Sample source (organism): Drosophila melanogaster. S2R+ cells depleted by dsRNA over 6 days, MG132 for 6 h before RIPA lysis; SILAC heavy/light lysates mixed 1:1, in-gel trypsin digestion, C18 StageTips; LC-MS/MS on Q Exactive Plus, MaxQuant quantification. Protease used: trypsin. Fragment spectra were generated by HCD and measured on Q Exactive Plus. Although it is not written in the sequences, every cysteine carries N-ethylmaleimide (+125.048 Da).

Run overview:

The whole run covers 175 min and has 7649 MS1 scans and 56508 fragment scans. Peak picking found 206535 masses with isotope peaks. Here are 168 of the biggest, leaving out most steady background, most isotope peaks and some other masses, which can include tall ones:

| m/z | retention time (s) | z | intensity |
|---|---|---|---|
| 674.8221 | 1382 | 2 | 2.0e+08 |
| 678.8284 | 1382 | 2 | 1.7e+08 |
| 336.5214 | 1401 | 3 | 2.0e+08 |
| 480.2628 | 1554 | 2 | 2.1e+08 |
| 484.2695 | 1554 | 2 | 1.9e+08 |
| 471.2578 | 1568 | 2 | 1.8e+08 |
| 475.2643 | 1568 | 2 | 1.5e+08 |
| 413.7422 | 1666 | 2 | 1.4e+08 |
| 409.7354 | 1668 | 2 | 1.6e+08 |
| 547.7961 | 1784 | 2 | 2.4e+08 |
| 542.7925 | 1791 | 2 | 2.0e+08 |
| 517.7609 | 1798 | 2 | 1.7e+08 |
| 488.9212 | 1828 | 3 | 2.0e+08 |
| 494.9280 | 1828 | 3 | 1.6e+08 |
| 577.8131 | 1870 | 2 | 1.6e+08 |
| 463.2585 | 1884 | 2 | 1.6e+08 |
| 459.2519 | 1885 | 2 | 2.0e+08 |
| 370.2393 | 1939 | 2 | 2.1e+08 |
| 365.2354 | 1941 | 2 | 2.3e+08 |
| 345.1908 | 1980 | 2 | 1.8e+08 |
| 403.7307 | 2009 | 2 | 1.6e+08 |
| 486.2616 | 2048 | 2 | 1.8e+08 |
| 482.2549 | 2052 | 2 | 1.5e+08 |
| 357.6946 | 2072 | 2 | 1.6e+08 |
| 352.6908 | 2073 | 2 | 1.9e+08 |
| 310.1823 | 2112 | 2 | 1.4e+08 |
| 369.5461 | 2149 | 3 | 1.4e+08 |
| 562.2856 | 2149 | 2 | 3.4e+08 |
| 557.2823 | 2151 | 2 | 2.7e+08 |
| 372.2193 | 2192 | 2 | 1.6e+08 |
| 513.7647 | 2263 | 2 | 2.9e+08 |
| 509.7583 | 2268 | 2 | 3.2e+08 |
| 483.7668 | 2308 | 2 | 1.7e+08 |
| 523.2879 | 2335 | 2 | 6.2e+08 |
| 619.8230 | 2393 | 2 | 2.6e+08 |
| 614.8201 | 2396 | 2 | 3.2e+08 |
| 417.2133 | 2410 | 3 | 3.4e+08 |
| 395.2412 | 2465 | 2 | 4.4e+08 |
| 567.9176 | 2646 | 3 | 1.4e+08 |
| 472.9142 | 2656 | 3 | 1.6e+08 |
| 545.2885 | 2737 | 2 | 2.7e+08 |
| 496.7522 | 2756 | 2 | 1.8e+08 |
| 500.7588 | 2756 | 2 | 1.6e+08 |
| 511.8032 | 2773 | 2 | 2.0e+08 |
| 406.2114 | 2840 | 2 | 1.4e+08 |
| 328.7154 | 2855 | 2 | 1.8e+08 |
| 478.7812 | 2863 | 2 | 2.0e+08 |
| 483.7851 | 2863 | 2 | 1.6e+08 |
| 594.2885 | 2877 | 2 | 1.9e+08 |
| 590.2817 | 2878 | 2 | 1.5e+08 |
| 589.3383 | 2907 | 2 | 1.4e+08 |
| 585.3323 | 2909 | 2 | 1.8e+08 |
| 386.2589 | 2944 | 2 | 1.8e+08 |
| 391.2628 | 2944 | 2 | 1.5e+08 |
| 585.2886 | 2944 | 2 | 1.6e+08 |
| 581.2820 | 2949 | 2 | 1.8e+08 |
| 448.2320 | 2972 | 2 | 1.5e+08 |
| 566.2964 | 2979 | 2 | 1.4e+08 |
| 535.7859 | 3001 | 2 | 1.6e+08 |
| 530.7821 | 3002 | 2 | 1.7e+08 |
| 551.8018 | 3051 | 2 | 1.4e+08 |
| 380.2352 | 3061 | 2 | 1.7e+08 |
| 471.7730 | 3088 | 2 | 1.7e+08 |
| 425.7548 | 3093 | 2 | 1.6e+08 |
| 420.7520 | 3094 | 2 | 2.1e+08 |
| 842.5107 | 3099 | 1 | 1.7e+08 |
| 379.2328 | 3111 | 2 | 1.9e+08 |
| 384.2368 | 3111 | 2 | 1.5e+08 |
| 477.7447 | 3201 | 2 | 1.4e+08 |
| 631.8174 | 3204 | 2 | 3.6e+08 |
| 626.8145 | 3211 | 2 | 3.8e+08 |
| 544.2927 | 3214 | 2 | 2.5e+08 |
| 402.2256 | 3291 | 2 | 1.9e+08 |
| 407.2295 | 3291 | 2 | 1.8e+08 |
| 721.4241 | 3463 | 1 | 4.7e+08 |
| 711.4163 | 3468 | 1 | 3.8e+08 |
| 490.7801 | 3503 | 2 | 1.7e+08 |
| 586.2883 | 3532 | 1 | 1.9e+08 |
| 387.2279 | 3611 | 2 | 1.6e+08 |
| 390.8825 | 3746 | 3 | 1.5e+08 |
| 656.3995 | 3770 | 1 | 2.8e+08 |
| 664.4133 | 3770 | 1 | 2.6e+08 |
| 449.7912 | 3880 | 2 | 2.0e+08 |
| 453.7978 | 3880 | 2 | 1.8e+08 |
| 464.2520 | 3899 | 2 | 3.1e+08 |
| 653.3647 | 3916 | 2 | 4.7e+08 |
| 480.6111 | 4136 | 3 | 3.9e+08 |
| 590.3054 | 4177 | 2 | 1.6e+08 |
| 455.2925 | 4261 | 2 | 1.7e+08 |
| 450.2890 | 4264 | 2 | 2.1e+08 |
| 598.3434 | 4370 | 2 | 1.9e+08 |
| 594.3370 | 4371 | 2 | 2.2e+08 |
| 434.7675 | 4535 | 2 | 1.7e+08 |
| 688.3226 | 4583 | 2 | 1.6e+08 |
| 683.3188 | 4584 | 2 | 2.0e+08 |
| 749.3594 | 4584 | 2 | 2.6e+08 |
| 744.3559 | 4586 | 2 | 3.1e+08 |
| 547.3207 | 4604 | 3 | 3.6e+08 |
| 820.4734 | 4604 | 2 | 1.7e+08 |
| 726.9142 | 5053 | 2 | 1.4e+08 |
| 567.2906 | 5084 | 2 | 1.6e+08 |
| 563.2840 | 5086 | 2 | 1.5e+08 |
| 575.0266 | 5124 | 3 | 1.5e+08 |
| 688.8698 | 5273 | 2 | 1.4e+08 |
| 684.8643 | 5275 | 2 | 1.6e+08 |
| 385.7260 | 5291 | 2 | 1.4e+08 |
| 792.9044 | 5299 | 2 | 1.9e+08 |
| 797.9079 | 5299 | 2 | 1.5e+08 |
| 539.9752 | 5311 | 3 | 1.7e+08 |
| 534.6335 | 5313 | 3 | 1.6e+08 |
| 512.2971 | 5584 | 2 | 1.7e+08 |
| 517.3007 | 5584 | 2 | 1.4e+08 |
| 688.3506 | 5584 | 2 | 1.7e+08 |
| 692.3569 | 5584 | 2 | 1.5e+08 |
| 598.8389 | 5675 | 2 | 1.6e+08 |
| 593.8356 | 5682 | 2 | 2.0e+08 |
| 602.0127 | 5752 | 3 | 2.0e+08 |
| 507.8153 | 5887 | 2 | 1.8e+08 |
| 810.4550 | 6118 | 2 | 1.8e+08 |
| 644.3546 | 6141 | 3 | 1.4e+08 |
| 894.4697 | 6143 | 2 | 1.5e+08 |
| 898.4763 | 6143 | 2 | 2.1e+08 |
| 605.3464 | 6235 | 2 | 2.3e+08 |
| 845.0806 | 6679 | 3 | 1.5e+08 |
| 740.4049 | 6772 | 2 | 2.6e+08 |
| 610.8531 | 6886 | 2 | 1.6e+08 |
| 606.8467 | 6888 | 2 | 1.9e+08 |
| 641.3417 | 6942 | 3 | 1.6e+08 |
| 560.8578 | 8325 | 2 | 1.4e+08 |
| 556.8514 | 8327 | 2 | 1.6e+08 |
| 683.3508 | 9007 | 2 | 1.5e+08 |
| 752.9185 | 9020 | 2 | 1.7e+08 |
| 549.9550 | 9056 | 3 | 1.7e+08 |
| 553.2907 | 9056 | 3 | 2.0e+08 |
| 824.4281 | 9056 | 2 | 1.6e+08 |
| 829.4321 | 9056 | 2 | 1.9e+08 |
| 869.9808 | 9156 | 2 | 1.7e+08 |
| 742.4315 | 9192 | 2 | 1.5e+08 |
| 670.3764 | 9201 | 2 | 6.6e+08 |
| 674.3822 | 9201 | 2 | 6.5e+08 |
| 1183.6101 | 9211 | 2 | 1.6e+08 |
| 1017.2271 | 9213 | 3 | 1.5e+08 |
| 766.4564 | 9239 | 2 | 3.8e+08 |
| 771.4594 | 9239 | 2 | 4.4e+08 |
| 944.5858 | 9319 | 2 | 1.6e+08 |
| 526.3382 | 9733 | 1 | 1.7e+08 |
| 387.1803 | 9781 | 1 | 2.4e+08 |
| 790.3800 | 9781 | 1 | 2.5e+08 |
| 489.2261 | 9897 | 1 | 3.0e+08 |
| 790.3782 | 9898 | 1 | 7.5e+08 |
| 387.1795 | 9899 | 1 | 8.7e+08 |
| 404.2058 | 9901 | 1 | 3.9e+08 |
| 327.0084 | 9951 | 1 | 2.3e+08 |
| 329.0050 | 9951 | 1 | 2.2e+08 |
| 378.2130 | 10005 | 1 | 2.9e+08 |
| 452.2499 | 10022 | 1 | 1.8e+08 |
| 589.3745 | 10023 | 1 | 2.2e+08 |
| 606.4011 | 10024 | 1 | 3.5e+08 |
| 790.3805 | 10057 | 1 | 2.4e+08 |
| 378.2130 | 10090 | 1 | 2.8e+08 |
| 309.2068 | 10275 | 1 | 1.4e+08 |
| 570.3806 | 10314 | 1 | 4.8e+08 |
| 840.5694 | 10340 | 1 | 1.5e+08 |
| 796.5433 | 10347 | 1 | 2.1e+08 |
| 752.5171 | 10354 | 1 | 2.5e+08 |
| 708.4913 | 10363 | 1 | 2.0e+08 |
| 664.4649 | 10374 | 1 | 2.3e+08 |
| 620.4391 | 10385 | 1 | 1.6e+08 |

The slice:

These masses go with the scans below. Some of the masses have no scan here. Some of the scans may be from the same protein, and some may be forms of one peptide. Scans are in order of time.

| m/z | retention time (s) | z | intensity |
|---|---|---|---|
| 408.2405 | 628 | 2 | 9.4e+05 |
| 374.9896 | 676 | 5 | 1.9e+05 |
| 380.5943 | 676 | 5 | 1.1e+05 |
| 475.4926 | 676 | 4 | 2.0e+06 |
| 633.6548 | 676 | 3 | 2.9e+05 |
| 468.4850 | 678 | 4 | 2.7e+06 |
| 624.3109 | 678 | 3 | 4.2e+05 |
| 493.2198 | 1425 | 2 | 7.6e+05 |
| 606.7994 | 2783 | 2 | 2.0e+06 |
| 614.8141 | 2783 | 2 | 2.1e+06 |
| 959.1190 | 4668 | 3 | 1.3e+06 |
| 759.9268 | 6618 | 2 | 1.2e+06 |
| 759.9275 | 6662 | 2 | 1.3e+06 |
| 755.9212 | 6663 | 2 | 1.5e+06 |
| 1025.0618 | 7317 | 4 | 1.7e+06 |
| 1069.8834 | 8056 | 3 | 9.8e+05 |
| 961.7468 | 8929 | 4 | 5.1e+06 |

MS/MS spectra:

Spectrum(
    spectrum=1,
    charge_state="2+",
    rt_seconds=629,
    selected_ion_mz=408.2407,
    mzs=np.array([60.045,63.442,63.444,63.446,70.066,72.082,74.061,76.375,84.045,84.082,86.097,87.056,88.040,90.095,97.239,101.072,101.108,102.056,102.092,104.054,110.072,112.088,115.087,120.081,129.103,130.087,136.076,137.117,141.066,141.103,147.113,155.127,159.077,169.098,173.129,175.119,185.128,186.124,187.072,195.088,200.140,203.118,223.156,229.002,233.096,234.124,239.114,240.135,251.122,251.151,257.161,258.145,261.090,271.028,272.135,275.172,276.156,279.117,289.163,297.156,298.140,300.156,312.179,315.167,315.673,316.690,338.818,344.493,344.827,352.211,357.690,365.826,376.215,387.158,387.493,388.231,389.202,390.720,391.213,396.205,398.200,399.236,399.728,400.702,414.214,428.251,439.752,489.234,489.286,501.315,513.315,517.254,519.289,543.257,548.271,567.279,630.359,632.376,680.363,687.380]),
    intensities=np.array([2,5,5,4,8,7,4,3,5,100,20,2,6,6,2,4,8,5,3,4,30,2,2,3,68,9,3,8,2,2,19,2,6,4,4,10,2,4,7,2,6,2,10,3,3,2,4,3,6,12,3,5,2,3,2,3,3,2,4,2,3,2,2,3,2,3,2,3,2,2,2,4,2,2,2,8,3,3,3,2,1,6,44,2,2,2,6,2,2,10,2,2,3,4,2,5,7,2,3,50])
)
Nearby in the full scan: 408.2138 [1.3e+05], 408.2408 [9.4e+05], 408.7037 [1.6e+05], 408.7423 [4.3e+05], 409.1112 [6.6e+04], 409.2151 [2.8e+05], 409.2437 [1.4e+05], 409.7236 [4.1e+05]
Proposed peptide: KGEIVNR
Estimated confidence: near certain, 99%
Protein: IP17311p (mub, A4IJ59)
Annotated peaks:
m/z 84.082: Imm-K-NH3
m/z 687.380: y6
m/z 399.728: precursor-NH3++
m/z 86.097: Imm-L/I
m/z 175.119: y1
m/z 501.315: y4
m/z 101.108: a1
m/z 388.231: y3
m/z 72.082: Imm-V
m/z 630.359: y5
m/z 399.236: precursor-H2O++
m/z 84.045: Imm-E-H2O
m/z 102.056: Imm-E
m/z 186.124: b2
m/z 169.098: b2-NH3
m/z 289.163: y2
m/z 315.167: b3
m/z 298.140: b3-NH3
m/z 112.088: Imm-R-NH3
m/z 87.056: Imm-N
m/z 272.135: y2-NH3
m/z 428.251: b4
m/z 300.156: GEI internal
m/z 312.179: b6-H2O++
m/z 297.156: b3-H2O

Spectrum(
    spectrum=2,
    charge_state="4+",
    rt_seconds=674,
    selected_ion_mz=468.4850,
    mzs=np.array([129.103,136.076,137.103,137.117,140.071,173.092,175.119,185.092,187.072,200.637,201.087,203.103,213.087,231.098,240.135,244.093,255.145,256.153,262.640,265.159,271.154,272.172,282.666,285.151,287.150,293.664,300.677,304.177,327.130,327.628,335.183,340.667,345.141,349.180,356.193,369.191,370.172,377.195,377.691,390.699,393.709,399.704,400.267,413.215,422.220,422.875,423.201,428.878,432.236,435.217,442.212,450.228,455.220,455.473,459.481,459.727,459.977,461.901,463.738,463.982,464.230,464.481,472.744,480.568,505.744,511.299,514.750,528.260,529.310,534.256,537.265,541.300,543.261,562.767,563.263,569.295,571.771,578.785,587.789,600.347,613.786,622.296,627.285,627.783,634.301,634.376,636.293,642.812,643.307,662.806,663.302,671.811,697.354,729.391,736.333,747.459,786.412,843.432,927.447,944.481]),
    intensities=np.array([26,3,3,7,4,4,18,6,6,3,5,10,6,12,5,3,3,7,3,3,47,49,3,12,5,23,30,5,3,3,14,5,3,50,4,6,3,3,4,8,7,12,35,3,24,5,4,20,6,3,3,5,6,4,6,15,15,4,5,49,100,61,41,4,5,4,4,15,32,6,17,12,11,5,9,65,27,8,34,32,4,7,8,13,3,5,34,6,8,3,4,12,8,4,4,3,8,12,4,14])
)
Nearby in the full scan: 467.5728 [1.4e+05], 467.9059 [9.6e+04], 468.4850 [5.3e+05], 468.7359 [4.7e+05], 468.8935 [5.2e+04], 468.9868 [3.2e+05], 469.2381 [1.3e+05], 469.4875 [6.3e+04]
Proposed peptide: FRQHQTETGGEAEKPR
Estimated confidence: near certain, 99%
Protein: IP17311p (mub, A4IJ59)
Annotated peaks:
m/z 464.230: b7++
m/z 569.295: b4
m/z 349.180: b5++
m/z 272.172: y2
m/z 463.982: precursor-H2O++++
m/z 472.744: y9++
m/z 400.267: y3
m/z 636.293: b11++
m/z 587.789: y11++
m/z 529.310: y4
m/z 600.347: y5
m/z 300.677: y5++
m/z 571.771: b10++
m/z 422.220: y8++
m/z 175.119: y1
m/z 537.265: y10++
m/z 528.260: y10-H2O++
m/z 944.481: y9
m/z 627.783: b11-NH3++
m/z 843.432: y8
m/z 541.300: a4
m/z 671.811: b12++
m/z 231.098: TE internal
m/z 399.704: b6++
m/z 285.151: b4++
m/z 543.261: b9++
m/z 203.103: TE-CO internal
m/z 563.263: b10-NH3++
m/z 627.285: b11-H2O++
m/z 390.699: b6-H2O++
m/z 578.785: y11-H2O++
m/z 643.307: y12-NH3++
m/z 697.354: b5
m/z 786.412: y7
m/z 256.153: y4-H2O++
m/z 393.709: y7++
m/z 455.220: b7-H2O++
m/z 187.072: GE internal
m/z 642.812: y12-H2O++
m/z 213.087: TE-H2O internal
m/z 432.236: b3
m/z 534.256: b9-H2O++
m/z 562.767: b10-H2O++
m/z 463.738: y9-H2O++
m/z 201.087: EA internal
m/z 287.150: b2-NH3
m/z 304.177: b2
m/z 340.667: b5-NH3++
m/z 505.744: b8-H2O++
m/z 173.092: EA-CO internal
m/z 927.447: b7
m/z 514.750: b8++
m/z 480.568: y13+++
m/z 736.333: b13++
m/z 663.302: b12-NH3++
m/z 729.391: y6
m/z 356.193: y6-H2O++
m/z 511.299: y4-H2O
m/z 265.159: y4++
m/z 255.145: y2-NH3
m/z 200.637: y3++
m/z 413.215: y8-H2O++
m/z 662.806: b12-H2O++
m/z 244.093: GGE internal
m/z 345.141: ETGG internal

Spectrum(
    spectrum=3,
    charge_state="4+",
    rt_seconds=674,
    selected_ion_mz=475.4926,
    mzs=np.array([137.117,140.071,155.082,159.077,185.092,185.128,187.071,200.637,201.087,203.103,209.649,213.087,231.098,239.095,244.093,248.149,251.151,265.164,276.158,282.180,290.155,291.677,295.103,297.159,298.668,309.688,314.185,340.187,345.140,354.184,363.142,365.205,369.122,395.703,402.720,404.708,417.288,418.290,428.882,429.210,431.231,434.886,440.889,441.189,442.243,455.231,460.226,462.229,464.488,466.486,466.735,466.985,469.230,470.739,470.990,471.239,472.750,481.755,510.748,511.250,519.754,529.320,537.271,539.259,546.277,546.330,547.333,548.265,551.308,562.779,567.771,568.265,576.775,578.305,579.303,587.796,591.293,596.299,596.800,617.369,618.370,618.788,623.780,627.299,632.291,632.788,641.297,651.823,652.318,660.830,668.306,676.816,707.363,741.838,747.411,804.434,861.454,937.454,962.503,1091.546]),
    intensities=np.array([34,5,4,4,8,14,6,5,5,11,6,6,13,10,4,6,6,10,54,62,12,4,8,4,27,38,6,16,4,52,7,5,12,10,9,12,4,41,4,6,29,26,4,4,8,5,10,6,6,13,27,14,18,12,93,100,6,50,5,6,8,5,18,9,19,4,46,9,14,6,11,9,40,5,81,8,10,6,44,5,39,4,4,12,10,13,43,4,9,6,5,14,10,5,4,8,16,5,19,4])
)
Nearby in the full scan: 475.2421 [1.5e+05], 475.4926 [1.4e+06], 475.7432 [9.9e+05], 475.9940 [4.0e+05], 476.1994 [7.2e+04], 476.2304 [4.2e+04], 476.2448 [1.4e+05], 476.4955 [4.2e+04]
Proposed peptide: FR(+10.01)QHQTETGGEAEK(+8.01)PR(+10.01)
Estimated confidence: near certain, 99%
Protein: IP17311p (mub, A4IJ59)
Annotated peaks:
m/z 471.239: precursor-NH3++++
m/z 470.990: precursor-H2O++++
m/z 579.303: b4
m/z 282.180: y2
m/z 354.184: b5++
m/z 481.755: y9++
m/z 547.333: y4
m/z 596.800: y11++
m/z 641.297: b11++
m/z 418.290: y3
m/z 576.775: b10++
m/z 618.370: y5
m/z 309.688: y5++
m/z 431.231: y8++
m/z 546.277: y10++
m/z 962.503: y9
m/z 537.271: y10-H2O++
m/z 469.230: b7++
m/z 861.454: y8
m/z 676.816: b12++
m/z 551.308: a4
m/z 185.128: y1
m/z 632.788: b11-NH3++
m/z 231.098: TE internal
m/z 404.708: b6++
m/z 290.155: b4++
m/z 203.103: TE-CO internal
m/z 567.771: b10-H2O++
m/z 707.363: b5
m/z 395.703: b6-H2O++
m/z 265.164: y4-H2O++
m/z 632.291: b11-H2O++
m/z 460.226: b7-H2O++
m/z 548.265: b9++
m/z 652.318: y12-NH3++
m/z 539.259: b9-H2O++
m/z 402.720: y7++
m/z 568.265: b10-NH3++
m/z 519.754: b8++
m/z 587.796: y11-H2O++
m/z 442.243: b3
m/z 804.434: y7
m/z 187.071: GE internal
m/z 472.750: y9-H2O++
m/z 660.830: y12++
m/z 314.185: b2
m/z 511.250: b8-H2O++ iso1
m/z 209.649: y3++
m/z 213.087: TE-H2O internal
m/z 529.320: y4-H2O
m/z 365.205: y6-H2O++
m/z 201.087: EA internal
m/z 668.306: b12-NH3++
m/z 510.748: b8-H2O++
m/z 937.454: b7
m/z 297.159: b2-NH3
m/z 345.140: ETGG internal
m/z 440.889: y12+++
m/z 651.823: y12-H2O++
m/z 159.077: TG internal
m/z 747.411: y6
m/z 244.093: GGE internal
m/z 1091.546: y10

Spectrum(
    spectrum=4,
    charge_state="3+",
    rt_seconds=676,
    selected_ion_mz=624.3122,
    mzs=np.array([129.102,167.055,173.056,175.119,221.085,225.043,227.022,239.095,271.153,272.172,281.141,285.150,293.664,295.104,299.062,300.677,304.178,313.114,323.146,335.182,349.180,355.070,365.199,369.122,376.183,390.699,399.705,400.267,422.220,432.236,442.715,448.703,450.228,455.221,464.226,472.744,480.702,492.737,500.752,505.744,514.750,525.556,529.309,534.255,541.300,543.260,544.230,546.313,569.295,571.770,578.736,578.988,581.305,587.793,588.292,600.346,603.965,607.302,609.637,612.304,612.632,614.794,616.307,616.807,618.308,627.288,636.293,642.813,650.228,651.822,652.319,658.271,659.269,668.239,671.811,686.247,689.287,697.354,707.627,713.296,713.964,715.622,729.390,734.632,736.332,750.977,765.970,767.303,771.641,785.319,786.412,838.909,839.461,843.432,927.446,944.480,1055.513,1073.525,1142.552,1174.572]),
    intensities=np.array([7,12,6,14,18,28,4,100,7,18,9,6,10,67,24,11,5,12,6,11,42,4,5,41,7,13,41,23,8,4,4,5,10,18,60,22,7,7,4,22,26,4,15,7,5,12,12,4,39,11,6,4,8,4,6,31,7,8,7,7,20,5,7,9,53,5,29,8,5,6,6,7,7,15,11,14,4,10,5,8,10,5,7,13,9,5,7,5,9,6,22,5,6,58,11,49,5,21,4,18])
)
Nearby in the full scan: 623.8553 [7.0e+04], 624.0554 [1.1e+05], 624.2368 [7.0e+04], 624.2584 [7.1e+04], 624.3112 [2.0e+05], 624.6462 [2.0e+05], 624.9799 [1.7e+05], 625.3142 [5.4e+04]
Same neutral mass as scan 2, in a different charge state and at about the same time. Shared peaks include that scan's y5++, y6, y7, y8, y8++, y9, y9++ and y11++.
Proposed peptide: FRQHQTETGGEAEKPR
Estimated confidence: near certain, 99%
Protein: IP17311p (mub, A4IJ59)
Annotated peaks:
m/z 464.226: b7++
m/z 843.432: y8
m/z 618.308: precursor-H2O+++
m/z 944.480: y9
m/z 349.180: b5++
m/z 399.705: b6++
m/z 569.295: b4
m/z 600.346: y5
m/z 636.293: b11++
m/z 514.750: b8++
m/z 400.267: y3
m/z 505.744: b8-H2O++
m/z 786.412: y7
m/z 472.744: y9++
m/z 1073.525: y10
m/z 455.221: b7-H2O++
m/z 272.172: y2
m/z 1174.572: y11
m/z 529.309: y4
m/z 175.119: y1
m/z 390.699: b6-H2O++
m/z 543.260: b9++
m/z 571.770: b10++
m/z 671.811: b12++
m/z 927.446: b7
m/z 300.677: y5++
m/z 697.354: b5
m/z 736.332: b13++
m/z 422.220: y8++
m/z 642.813: y12-H2O++
m/z 534.255: b9-H2O++
m/z 729.390: y6
m/z 588.292: y11++ iso1
m/z 652.319: y12++ iso1
m/z 285.150: b4++
m/z 651.822: y12++
m/z 304.178: b2
m/z 627.288: b11-H2O++
m/z 541.300: a4
m/z 1055.513: y10-H2O
m/z 365.199: y6++
m/z 432.236: b3
m/z 587.793: y11++

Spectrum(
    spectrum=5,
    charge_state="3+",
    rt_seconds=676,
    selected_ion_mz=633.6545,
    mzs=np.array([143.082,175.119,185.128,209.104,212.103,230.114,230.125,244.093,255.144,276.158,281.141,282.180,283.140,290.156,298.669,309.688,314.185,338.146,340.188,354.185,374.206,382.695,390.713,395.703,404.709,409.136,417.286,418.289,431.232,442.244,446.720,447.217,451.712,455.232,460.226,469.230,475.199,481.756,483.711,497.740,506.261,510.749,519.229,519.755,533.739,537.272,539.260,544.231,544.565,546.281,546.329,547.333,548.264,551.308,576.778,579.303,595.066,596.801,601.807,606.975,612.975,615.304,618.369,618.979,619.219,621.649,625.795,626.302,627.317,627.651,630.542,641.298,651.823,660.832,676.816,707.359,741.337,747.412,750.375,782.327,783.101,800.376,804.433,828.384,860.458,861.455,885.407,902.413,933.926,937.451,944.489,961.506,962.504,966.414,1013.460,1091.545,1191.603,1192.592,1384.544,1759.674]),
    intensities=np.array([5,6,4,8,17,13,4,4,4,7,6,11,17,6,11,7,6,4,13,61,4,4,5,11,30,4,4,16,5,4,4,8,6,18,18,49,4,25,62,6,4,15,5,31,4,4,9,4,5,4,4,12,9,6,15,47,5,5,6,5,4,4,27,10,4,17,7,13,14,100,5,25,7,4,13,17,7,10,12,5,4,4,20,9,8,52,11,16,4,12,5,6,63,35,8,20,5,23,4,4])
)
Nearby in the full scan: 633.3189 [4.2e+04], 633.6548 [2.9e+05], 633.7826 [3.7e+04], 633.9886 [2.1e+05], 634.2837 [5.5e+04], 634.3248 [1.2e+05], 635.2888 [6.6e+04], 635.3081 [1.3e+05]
Same neutral mass as scan 3, at another charge and at about the same time. Recurring here: scan 3's y8, y8++, y9, y9++, y10, y10++, y11++ and y12++.
Proposed peptide: FR(+10.01)QHQTETGGEAEK(+8.01)PR(+10.01)
Estimated confidence: near certain, 99%
Protein: IP17311p (mub, A4IJ59)
Annotated peaks:
m/z 627.651: precursor-H2O+++
m/z 962.504: y9
m/z 354.185: b5++
m/z 861.455: y8
m/z 469.230: b7++
m/z 579.303: b4
m/z 519.755: b8++
m/z 404.709: b6++
m/z 618.369: y5
m/z 481.756: y9++
m/z 641.298: b11++
m/z 1192.592: y11
m/z 1091.545: y10
m/z 804.433: y7
m/z 460.226: b7-H2O++
m/z 707.359: b5
m/z 212.103: QT-H2O internal
m/z 418.289: y3
m/z 576.778: b10++
m/z 510.749: b8-H2O++
m/z 676.816: b12++
m/z 230.114: QT internal
m/z 937.451: b7
m/z 547.333: y4
m/z 395.703: b6-H2O++
m/z 282.180: y2
m/z 747.412: y6
m/z 548.264: b9++
m/z 539.260: b9-H2O++
m/z 741.337: b13++
m/z 309.688: y5++
m/z 651.823: y12-H2O++
m/z 314.185: b2
m/z 551.308: a4
m/z 290.156: b4++
m/z 596.801: y11++
m/z 944.489: y9-H2O
m/z 431.232: y8++
m/z 546.281: y10++
m/z 660.832: y12++
m/z 185.128: y1
m/z 537.272: y10-H2O++
m/z 442.244: b3
m/z 374.206: y6++
m/z 244.093: GGE internal

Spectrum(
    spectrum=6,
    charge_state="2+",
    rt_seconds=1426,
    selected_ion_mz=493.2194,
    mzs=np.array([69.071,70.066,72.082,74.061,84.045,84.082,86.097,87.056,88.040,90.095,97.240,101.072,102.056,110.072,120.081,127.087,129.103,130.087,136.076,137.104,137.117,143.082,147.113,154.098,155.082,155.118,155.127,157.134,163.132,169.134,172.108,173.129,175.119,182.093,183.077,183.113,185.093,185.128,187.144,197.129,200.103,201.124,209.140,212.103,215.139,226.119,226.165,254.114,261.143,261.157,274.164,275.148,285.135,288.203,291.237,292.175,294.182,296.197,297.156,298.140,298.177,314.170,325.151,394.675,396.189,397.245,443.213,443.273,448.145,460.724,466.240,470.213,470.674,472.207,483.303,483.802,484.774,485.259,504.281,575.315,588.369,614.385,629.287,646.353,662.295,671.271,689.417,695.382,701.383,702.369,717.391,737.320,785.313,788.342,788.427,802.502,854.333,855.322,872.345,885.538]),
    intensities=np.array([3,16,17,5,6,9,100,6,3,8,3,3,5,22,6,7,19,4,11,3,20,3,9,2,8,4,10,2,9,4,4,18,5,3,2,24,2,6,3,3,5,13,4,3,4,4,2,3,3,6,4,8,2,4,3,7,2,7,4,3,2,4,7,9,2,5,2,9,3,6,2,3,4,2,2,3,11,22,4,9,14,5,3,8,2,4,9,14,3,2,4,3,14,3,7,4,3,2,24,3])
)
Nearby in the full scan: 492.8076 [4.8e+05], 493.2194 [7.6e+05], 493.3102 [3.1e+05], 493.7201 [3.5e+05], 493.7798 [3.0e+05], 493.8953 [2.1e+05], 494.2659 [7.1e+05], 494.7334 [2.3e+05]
Proposed peptide: ISNCEER(+10.01)
Estimated confidence: near certain, 99%
Protein: IP17311p (mub, A4IJ59)
Annotated peaks:
m/z 86.097: Imm-L/I
m/z 872.345: y6
m/z 183.113: b2-H2O
m/z 173.129: a2
m/z 785.313: y5
m/z 201.124: b2
m/z 185.128: y1
m/z 84.045: Imm-E-H2O
m/z 87.056: Imm-N
m/z 102.056: Imm-E
m/z 671.271: y4
m/z 314.170: y2
m/z 297.156: b3-H2O
m/z 298.140: b3-NH3
m/z 854.333: y6-H2O
m/z 855.322: y6-NH3
m/z 443.213: y3

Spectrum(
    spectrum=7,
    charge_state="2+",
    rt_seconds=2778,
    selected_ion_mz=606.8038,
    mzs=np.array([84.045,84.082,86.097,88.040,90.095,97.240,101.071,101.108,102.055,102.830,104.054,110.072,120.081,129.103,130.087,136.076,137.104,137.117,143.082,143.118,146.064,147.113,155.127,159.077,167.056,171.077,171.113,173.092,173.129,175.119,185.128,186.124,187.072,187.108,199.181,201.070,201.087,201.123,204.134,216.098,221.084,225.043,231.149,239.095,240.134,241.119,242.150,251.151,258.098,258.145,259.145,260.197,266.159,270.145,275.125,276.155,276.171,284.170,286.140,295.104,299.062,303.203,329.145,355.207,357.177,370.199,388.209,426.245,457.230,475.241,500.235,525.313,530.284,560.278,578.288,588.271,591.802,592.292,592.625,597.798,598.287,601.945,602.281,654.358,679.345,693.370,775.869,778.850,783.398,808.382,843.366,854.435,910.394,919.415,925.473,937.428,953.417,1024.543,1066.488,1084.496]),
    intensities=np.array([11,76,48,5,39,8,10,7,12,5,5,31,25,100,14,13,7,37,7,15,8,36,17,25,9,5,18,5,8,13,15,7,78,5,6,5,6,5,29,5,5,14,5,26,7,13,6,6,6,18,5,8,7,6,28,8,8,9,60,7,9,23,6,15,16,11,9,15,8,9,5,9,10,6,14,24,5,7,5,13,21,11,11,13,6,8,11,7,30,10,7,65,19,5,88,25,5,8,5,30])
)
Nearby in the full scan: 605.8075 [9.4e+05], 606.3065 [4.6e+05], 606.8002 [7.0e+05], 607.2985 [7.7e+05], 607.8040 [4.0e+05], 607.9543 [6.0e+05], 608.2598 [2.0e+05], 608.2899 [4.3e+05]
Proposed peptide: KFEEFNDVGK
Estimated confidence: very likely, 90%
Protein: IP17311p (mub, A4IJ59)
Annotated peaks:
m/z 129.103: y1-H2O
m/z 84.082: Imm-K-NH3
m/z 147.113: y1
m/z 1084.496: y9
m/z 204.134: y2
m/z 937.428: y8
m/z 120.081: Imm-F
m/z 303.203: y3
m/z 598.287: precursor-NH3++
m/z 910.394: b7
m/z 130.087: y1-NH3
m/z 597.798: precursor-H2O++
m/z 102.055: Imm-E
m/z 84.045: Imm-E-H2O
m/z 808.382: y7
m/z 276.171: b2
m/z 101.108: a1
m/z 186.124: y2-H2O
m/z 679.345: y6
m/z 187.108: y2-NH3
m/z 1066.488: b9
m/z 259.145: b2-NH3
m/z 88.040: Imm-D
m/z 919.415: y8-H2O

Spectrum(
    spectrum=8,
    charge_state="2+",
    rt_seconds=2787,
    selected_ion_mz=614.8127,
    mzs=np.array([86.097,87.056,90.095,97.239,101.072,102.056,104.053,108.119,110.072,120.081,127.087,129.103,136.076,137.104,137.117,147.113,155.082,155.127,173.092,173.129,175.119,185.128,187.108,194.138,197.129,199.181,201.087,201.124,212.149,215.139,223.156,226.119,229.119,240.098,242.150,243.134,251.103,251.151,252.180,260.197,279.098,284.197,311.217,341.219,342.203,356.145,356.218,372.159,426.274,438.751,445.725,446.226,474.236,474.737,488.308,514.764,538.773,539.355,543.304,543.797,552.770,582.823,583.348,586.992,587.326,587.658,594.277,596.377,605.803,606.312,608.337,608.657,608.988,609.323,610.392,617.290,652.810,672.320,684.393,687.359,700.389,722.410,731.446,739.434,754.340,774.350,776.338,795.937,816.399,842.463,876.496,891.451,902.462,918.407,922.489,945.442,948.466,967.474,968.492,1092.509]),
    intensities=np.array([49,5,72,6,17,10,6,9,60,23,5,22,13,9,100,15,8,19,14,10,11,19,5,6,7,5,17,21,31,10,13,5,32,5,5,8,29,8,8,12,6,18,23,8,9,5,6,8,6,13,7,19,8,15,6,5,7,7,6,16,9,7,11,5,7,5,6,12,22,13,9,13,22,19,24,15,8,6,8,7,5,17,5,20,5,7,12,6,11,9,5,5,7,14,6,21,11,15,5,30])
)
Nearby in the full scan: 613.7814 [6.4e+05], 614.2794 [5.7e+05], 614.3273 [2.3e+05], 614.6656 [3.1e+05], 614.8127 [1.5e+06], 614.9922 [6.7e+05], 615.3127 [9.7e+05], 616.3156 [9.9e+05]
Proposed peptide: K(+8.01)FEEFNDVGK(+8.01)
Estimated confidence: very likely, 90%
Protein: IP17311p (mub, A4IJ59)
Annotated peaks:
m/z 137.117: y1-H2O
m/z 212.149: y2
m/z 1092.509: y9
m/z 120.081: Imm-F
m/z 311.217: y3
m/z 605.803: precursor-H2O++
m/z 945.442: y8
m/z 155.127: y1
m/z 918.407: b7
m/z 816.399: y7
m/z 102.056: Imm-E
m/z 687.359: y6
m/z 194.138: y2-H2O
m/z 87.056: Imm-N

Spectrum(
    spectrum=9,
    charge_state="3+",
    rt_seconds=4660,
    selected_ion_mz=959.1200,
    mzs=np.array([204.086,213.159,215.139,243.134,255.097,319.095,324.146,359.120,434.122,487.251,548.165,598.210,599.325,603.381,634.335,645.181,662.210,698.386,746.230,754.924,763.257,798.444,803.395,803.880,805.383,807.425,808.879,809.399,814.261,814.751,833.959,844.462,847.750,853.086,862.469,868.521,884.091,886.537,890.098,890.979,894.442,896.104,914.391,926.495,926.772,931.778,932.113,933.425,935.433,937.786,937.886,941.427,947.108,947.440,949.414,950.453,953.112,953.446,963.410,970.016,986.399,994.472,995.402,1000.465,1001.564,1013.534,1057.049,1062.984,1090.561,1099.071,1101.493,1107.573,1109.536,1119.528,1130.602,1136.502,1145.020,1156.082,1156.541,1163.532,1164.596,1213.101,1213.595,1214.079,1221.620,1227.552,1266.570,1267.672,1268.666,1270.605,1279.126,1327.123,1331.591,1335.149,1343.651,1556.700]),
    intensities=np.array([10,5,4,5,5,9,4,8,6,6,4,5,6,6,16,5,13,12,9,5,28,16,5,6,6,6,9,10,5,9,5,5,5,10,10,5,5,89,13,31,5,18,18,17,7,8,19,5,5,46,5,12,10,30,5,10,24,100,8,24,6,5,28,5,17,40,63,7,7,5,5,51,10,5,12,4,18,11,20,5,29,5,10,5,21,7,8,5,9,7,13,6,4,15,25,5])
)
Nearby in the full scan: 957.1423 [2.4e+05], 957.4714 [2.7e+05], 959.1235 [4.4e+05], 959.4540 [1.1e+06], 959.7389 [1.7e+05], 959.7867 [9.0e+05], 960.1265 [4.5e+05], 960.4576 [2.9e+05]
Proposed peptide: (+42.01)-M(+15.99)EDNNTSSSAGGASIKHEDPSVTLTIR
Estimated confidence: near certain, 99%
Protein: IP17311p (mub, A4IJ59)
Annotated peaks:
m/z 953.446: precursor-NH3+++
m/z 886.537: y8
m/z 1057.049: y21++
m/z 1107.573: y22++
m/z 937.786: precursor-CH4SO+++
m/z 1013.534: y20++
m/z 890.979: y17++
m/z 1164.596: y23++
m/z 995.402: b19++
m/z 763.257: b6
m/z 1343.651: y26++
m/z 953.112: precursor-H2O+++
m/z 970.016: y19++
m/z 1221.620: y24++
m/z 896.104: y26+++
m/z 1001.564: y9
m/z 926.495: y18++
m/z 798.444: y14++
m/z 634.335: y11++
m/z 1335.149: y26-NH3++
m/z 1279.126: y25++
m/z 662.210: b5
m/z 1130.602: y10
m/z 698.386: y12++
m/z 1156.082: y23-NH3++
m/z 1213.595: y24-NH3++ iso1
m/z 862.469: y16++
m/z 853.086: y25+++
m/z 746.230: b6-NH3
m/z 319.095: b2
m/z 359.120: EDN internal
m/z 1270.605: y25-NH3++
m/z 986.399: b19-H2O++
m/z 434.122: b3
m/z 603.381: y5
m/z 598.210: b5-CH4SO
m/z 754.924: y13++
m/z 255.097: b2-CH4SO
m/z 1213.101: y24-NH3++
m/z 833.959: y15++
m/z 1267.672: y11
m/z 645.181: b5-NH3
m/z 1099.071: y22-NH3++
m/z 937.886: b18++
m/z 868.521: y8-H2O
m/z 215.139: TL internal
m/z 548.165: b4

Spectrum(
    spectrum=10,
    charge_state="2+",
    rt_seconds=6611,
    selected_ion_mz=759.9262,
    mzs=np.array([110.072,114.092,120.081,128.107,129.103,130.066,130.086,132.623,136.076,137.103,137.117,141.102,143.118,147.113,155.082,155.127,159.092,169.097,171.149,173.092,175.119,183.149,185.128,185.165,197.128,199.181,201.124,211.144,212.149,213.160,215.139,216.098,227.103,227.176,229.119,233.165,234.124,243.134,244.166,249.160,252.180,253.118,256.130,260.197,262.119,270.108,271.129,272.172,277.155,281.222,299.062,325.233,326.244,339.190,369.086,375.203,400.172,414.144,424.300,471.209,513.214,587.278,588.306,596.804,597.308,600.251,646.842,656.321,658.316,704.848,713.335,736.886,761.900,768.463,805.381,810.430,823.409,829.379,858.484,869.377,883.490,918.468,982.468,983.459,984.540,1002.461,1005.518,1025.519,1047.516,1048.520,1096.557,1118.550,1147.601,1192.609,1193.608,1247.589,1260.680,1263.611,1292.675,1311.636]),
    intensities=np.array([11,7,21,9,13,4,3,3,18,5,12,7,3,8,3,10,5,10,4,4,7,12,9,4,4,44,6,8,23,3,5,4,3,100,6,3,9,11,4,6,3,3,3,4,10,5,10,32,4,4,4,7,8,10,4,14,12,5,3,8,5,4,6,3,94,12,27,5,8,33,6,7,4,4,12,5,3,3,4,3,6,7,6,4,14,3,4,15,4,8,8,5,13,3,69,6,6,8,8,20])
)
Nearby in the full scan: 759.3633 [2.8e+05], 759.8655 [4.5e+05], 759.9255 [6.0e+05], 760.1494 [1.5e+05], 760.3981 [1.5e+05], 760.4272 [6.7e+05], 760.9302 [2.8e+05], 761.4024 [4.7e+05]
Proposed peptide: LIVPASQCGSLIGK(+8.01)
Estimated confidence: near certain, 99%
Protein: IP17311p (mub, A4IJ59)
Annotated peaks:
m/z 227.176: b2
m/z 597.308: y11++
m/z 1193.608: y11
m/z 199.181: a2
m/z 646.842: y12++
m/z 212.149: y2
m/z 1025.519: y9
m/z 137.117: y1-H2O
m/z 155.127: y1
m/z 169.097: PA internal
m/z 326.244: b3
m/z 1096.557: y10
m/z 1292.675: y12
m/z 325.233: y3
m/z 141.102: PA-CO internal
m/z 201.124: SL internal
m/z 588.306: y11-H2O++
m/z 414.144: QCG internal
m/z 810.430: y7
m/z 185.165: IV-CO internal
m/z 197.128: VP internal
m/z 216.098: SQ internal
m/z 256.130: PAS internal
m/z 213.160: IV internal

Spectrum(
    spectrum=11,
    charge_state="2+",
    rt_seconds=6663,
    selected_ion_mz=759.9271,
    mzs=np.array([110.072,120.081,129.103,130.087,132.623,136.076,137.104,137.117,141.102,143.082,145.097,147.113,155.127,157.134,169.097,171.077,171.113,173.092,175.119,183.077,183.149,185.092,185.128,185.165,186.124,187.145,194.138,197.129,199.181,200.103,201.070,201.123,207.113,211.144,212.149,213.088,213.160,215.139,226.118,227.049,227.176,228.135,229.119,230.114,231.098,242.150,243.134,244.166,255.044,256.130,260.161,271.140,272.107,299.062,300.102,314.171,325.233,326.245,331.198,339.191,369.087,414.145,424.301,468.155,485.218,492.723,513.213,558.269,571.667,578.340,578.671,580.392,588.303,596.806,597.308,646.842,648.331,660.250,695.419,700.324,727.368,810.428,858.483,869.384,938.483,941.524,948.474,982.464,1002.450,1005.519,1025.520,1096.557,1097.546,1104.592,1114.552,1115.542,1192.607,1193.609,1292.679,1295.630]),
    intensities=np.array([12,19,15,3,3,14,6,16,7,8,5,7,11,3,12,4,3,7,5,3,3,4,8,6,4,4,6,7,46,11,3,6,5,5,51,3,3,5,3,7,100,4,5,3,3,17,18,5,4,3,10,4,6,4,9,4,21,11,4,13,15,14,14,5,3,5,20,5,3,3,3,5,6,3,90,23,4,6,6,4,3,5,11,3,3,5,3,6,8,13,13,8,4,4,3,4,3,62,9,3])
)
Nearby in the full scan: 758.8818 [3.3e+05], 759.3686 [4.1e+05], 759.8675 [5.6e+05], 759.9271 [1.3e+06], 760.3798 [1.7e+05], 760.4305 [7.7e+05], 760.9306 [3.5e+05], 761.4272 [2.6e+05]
The same precursor as scan 10. Shared peaks include scan 10's y3, y7, y9, y10, y11, y11++, y12 and y12++.
Proposed peptide: LIVPASQCGSLIGK(+8.01)
Estimated confidence: near certain, 99%
Protein: IP17311p (mub, A4IJ59)
Annotated peaks:
m/z 227.176: b2
m/z 597.308: y11++
m/z 1193.609: y11
m/z 212.149: y2
m/z 199.181: a2
m/z 646.842: y12++
m/z 325.233: y3
m/z 137.117: y1-H2O
m/z 414.145: QCG internal
m/z 1025.520: y9
m/z 169.097: PA internal
m/z 155.127: y1
m/z 326.245: b3
m/z 1292.679: y12
m/z 1096.557: y10
m/z 141.102: PA-CO internal
m/z 197.129: VP internal
m/z 194.138: y2-H2O
m/z 588.303: y11-H2O++
m/z 201.123: SL internal
m/z 185.165: IV-CO internal
m/z 810.428: y7
m/z 213.160: IV internal
m/z 171.113: IG internal
m/z 256.130: PAS internal
m/z 938.483: y8

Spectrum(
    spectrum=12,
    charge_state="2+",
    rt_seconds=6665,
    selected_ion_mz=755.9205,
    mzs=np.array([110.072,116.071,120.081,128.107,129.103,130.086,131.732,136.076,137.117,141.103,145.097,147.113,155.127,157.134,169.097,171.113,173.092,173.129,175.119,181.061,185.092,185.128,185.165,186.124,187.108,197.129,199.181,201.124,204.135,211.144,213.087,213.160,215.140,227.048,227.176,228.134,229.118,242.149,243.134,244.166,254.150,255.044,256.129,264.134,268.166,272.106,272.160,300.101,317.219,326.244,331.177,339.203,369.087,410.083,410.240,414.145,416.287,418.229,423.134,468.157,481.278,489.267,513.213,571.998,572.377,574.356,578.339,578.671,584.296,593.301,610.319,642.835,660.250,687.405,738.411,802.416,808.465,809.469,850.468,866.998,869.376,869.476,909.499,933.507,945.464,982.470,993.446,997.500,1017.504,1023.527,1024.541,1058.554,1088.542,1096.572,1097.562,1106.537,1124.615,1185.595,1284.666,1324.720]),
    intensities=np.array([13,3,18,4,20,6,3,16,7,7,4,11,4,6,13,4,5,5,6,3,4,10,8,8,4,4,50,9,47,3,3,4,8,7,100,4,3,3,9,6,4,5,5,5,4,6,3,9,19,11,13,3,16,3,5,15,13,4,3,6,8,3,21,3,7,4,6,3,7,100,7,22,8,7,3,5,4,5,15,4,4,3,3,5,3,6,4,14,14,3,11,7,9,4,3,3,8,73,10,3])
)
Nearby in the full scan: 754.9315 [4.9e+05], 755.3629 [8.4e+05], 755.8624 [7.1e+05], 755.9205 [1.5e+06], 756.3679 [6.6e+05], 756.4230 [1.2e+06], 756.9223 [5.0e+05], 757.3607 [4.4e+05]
Against scan 10, this peptide measures about 8.01 Da lighter. Recurring here: that scan's b2 and b3. Shifted by that mass: scan 10's y1 to 147.113, y2 to 204.135, y3 to 317.219, y7 to 802.416, y9 to 1017.504.
Proposed peptide: LIVPASQCGSLIGK
Estimated confidence: near certain, 99%
Protein: IP17311p (mub, A4IJ59)
Annotated peaks:
m/z 227.176: b2
m/z 593.301: y11++
m/z 1185.595: y11
m/z 199.181: a2
m/z 204.135: y2
m/z 642.835: y12++
m/z 129.103: y1-H2O
m/z 317.219: y3
m/z 1017.504: y9
m/z 169.097: PA internal
m/z 326.244: b3
m/z 147.113: y1
m/z 1284.666: y12
m/z 1088.542: y10
m/z 201.124: SL internal
m/z 186.124: y2-H2O
m/z 185.165: IV-CO internal
m/z 141.103: PA-CO internal
m/z 584.296: y11-H2O++
m/z 130.086: y1-NH3
m/z 173.129: SL-CO internal
m/z 256.129: PAS internal
m/z 802.416: y7
m/z 197.129: VP internal
m/z 171.113: IG internal
m/z 187.108: y2-NH3
m/z 213.160: IV internal
m/z 268.166: VPA internal
m/z 574.356: y6
Probable second peptide in the scan: CANVM(+15.99)YDGVVIGK, charge 2, m/z 755.36; its peaks: b2 300.101, b3 414.145, y4 416.287, b4 513.213, y6 572.377, b5 660.250, y7 687.405, y8 850.468, y9 997.500, y10 1096.572

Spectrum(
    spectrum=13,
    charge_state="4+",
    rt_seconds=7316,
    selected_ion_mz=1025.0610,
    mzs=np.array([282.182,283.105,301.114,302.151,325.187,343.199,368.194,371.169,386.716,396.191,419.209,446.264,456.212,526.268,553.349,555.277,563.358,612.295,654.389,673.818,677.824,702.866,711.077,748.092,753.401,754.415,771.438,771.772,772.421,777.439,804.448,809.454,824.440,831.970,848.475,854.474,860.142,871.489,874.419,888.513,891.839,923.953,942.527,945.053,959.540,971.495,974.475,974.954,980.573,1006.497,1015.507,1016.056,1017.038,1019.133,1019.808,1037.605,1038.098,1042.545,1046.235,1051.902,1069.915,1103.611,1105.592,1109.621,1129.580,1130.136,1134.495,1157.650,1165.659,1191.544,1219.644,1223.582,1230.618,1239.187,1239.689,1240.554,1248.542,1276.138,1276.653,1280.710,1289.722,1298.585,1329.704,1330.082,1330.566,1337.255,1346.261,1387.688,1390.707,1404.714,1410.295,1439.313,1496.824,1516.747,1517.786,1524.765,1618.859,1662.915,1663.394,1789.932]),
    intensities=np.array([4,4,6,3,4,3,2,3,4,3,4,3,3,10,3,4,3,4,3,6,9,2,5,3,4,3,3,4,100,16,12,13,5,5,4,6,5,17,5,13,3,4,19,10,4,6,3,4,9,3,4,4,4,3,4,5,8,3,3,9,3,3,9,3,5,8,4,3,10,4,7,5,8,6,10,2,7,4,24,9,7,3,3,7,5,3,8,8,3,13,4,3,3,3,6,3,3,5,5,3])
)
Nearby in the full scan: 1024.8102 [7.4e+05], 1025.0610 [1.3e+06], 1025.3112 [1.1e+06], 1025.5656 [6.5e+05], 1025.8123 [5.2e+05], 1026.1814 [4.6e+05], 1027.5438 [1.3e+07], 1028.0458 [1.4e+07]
Proposed peptide: GATIPYRPKPQVTGPVILANGQAFTIQGNYAVPTQEVAK at M+2
Estimated confidence: near certain, 99%
Protein: IP17311p (mub, A4IJ59)
Annotated peaks:
m/z 772.421: y7
m/z 1276.653: y12
m/z 942.527: y9
m/z 871.489: y8
m/z 777.439: b23+++
m/z 888.513: b17++
m/z 1404.714: y13
m/z 945.053: b18++
m/z 1239.689: b24++ iso1
m/z 1165.659: b23++
m/z 1105.592: y10
m/z 1051.902: b30+++
m/z 980.573: b19++
m/z 1280.710: b25-H2O++
m/z 1038.098: b20++ iso1
m/z 1387.688: y13-NH3
m/z 1346.261: b26++
m/z 1130.136: b22++
m/z 1289.722: b25++
m/z 1219.644: y11
m/z 1239.187: b24++
m/z 1517.786: y14
m/z 854.474: y8-NH3
m/z 1037.605: b20++
m/z 860.142: b25+++
m/z 831.970: b16++
m/z 711.077: b21+++
m/z 1662.915: b16
m/z 325.187: b4-H2O
m/z 555.277: PTQEV internal
m/z 1410.295: b27++
m/z 959.540: b28+++
m/z 386.716: y7++
m/z 343.199: b4
m/z 456.212: PTQE internal
m/z 446.264: y4
m/z 1618.859: y15
m/z 754.415: y7-H2O
m/z 1337.255: b26-H2O++
m/z 371.169: ANGQ internal
m/z 702.866: y13++

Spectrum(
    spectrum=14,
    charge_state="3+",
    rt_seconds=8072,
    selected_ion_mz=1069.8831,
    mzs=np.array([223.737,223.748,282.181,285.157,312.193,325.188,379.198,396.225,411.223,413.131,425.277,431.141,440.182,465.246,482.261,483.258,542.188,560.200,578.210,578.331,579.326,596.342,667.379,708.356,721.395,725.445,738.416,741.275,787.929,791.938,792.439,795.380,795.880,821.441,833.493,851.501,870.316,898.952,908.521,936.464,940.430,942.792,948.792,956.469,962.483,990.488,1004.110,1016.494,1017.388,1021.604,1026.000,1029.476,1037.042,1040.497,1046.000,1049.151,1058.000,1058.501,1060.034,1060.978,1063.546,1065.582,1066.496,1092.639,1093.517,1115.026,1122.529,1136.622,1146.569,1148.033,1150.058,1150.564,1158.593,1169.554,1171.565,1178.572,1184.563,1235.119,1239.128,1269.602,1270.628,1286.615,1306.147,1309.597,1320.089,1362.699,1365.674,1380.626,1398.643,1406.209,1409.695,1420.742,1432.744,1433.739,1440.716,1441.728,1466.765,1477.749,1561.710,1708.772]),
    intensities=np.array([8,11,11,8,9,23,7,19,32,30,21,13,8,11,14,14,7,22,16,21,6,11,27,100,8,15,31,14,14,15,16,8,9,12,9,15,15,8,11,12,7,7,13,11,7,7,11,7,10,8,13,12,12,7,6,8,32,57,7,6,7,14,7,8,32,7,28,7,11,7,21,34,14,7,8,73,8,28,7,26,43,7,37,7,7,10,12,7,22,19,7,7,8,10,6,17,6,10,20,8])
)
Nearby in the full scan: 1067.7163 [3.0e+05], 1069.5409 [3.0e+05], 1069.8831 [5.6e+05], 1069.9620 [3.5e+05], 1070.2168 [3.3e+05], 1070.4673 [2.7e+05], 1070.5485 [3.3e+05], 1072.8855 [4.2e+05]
Proposed peptide: NPLASLAALGLAGM(+15.99)NPASTGGINHTGELSASAAR at M+1
Estimated confidence: very likely, 90%
Protein: IP17311p (mub, A4IJ59)
Annotated peaks:
m/z 1178.572: y25++
m/z 1058.501: y22++ iso1
m/z 1270.628: y27++
m/z 1306.147: y28++
m/z 1150.564: y24++ iso1
m/z 1093.517: y23++
m/z 1058.000: y22++
m/z 738.416: b8
m/z 1235.119: y26++
m/z 667.379: b7
m/z 325.188: b3
m/z 1150.058: y24++
m/z 578.331: b6-H2O
m/z 396.225: b4
m/z 1406.209: y30++
m/z 1441.728: y31++
m/z 851.501: b9
m/z 483.258: b5
m/z 1026.000: y22-CH4SO++
m/z 1146.569: y25-CH4SO++
m/z 596.342: b6
m/z 908.521: b10
m/z 465.246: b5-H2O
m/z 282.181: PLA internal
m/z 1362.699: y29++
m/z 833.493: b9-H2O
m/z 898.952: y19++
m/z 1021.604: b11
m/z 721.395: b8-NH3
m/z 1092.639: b12
m/z 285.157: GIN internal
m/z 962.483: y10
m/z 1063.546: precursor-H2O+++
m/z 1169.554: y25-H2O++
m/z 379.198: b4-NH3
m/z 1440.716: y15

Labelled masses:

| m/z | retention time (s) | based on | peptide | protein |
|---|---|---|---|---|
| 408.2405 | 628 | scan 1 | KGEIVNR | mub |
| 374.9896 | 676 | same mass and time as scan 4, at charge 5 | FRQHQTETGGEAEKPR | mub |
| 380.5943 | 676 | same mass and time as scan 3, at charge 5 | FR(+10.01)QHQTETGGEAEK(+8.01)PR(+10.01) | mub |
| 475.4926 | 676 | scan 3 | FR(+10.01)QHQTETGGEAEK(+8.01)PR(+10.01) | mub |
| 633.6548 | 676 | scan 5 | FR(+10.01)QHQTETGGEAEK(+8.01)PR(+10.01) | mub |
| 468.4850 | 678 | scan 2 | FRQHQTETGGEAEKPR | mub |
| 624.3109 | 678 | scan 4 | FRQHQTETGGEAEKPR | mub |
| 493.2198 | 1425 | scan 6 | ISNCEER(+10.01) | mub |
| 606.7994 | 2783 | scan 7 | KFEEFNDVGK | mub |
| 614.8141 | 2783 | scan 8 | K(+8.01)FEEFNDVGK(+8.01) | mub |
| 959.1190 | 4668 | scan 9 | (+42.01)-M(+15.99)EDNNTSSSAGGASIKHEDPSVTLTIR | mub |
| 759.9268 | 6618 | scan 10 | LIVPASQCGSLIGK(+8.01) | mub |
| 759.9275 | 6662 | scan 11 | LIVPASQCGSLIGK(+8.01) | mub |
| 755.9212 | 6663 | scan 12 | LIVPASQCGSLIGK | mub |
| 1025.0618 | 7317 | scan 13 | GATIPYRPKPQVTGPVILANGQAFTIQGNYAVPTQEVAK at M+2 | mub |
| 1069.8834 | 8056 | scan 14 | NPLASLAALGLAGM(+15.99)NPASTGGINHTGELSASAAR at M+1 | mub |
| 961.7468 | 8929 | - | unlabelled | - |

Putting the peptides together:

- Scans 1, 2, 3, 4, 5, 6, 7, 8, 9, 10, 11, 12, 13 and 14: 8 peptides of IP17311p (mub, A4IJ59). These scans cover residues 1-27, 42-48, 88-97, 107-120, 178-250, 321-327 and 536-551 of its 557 residues.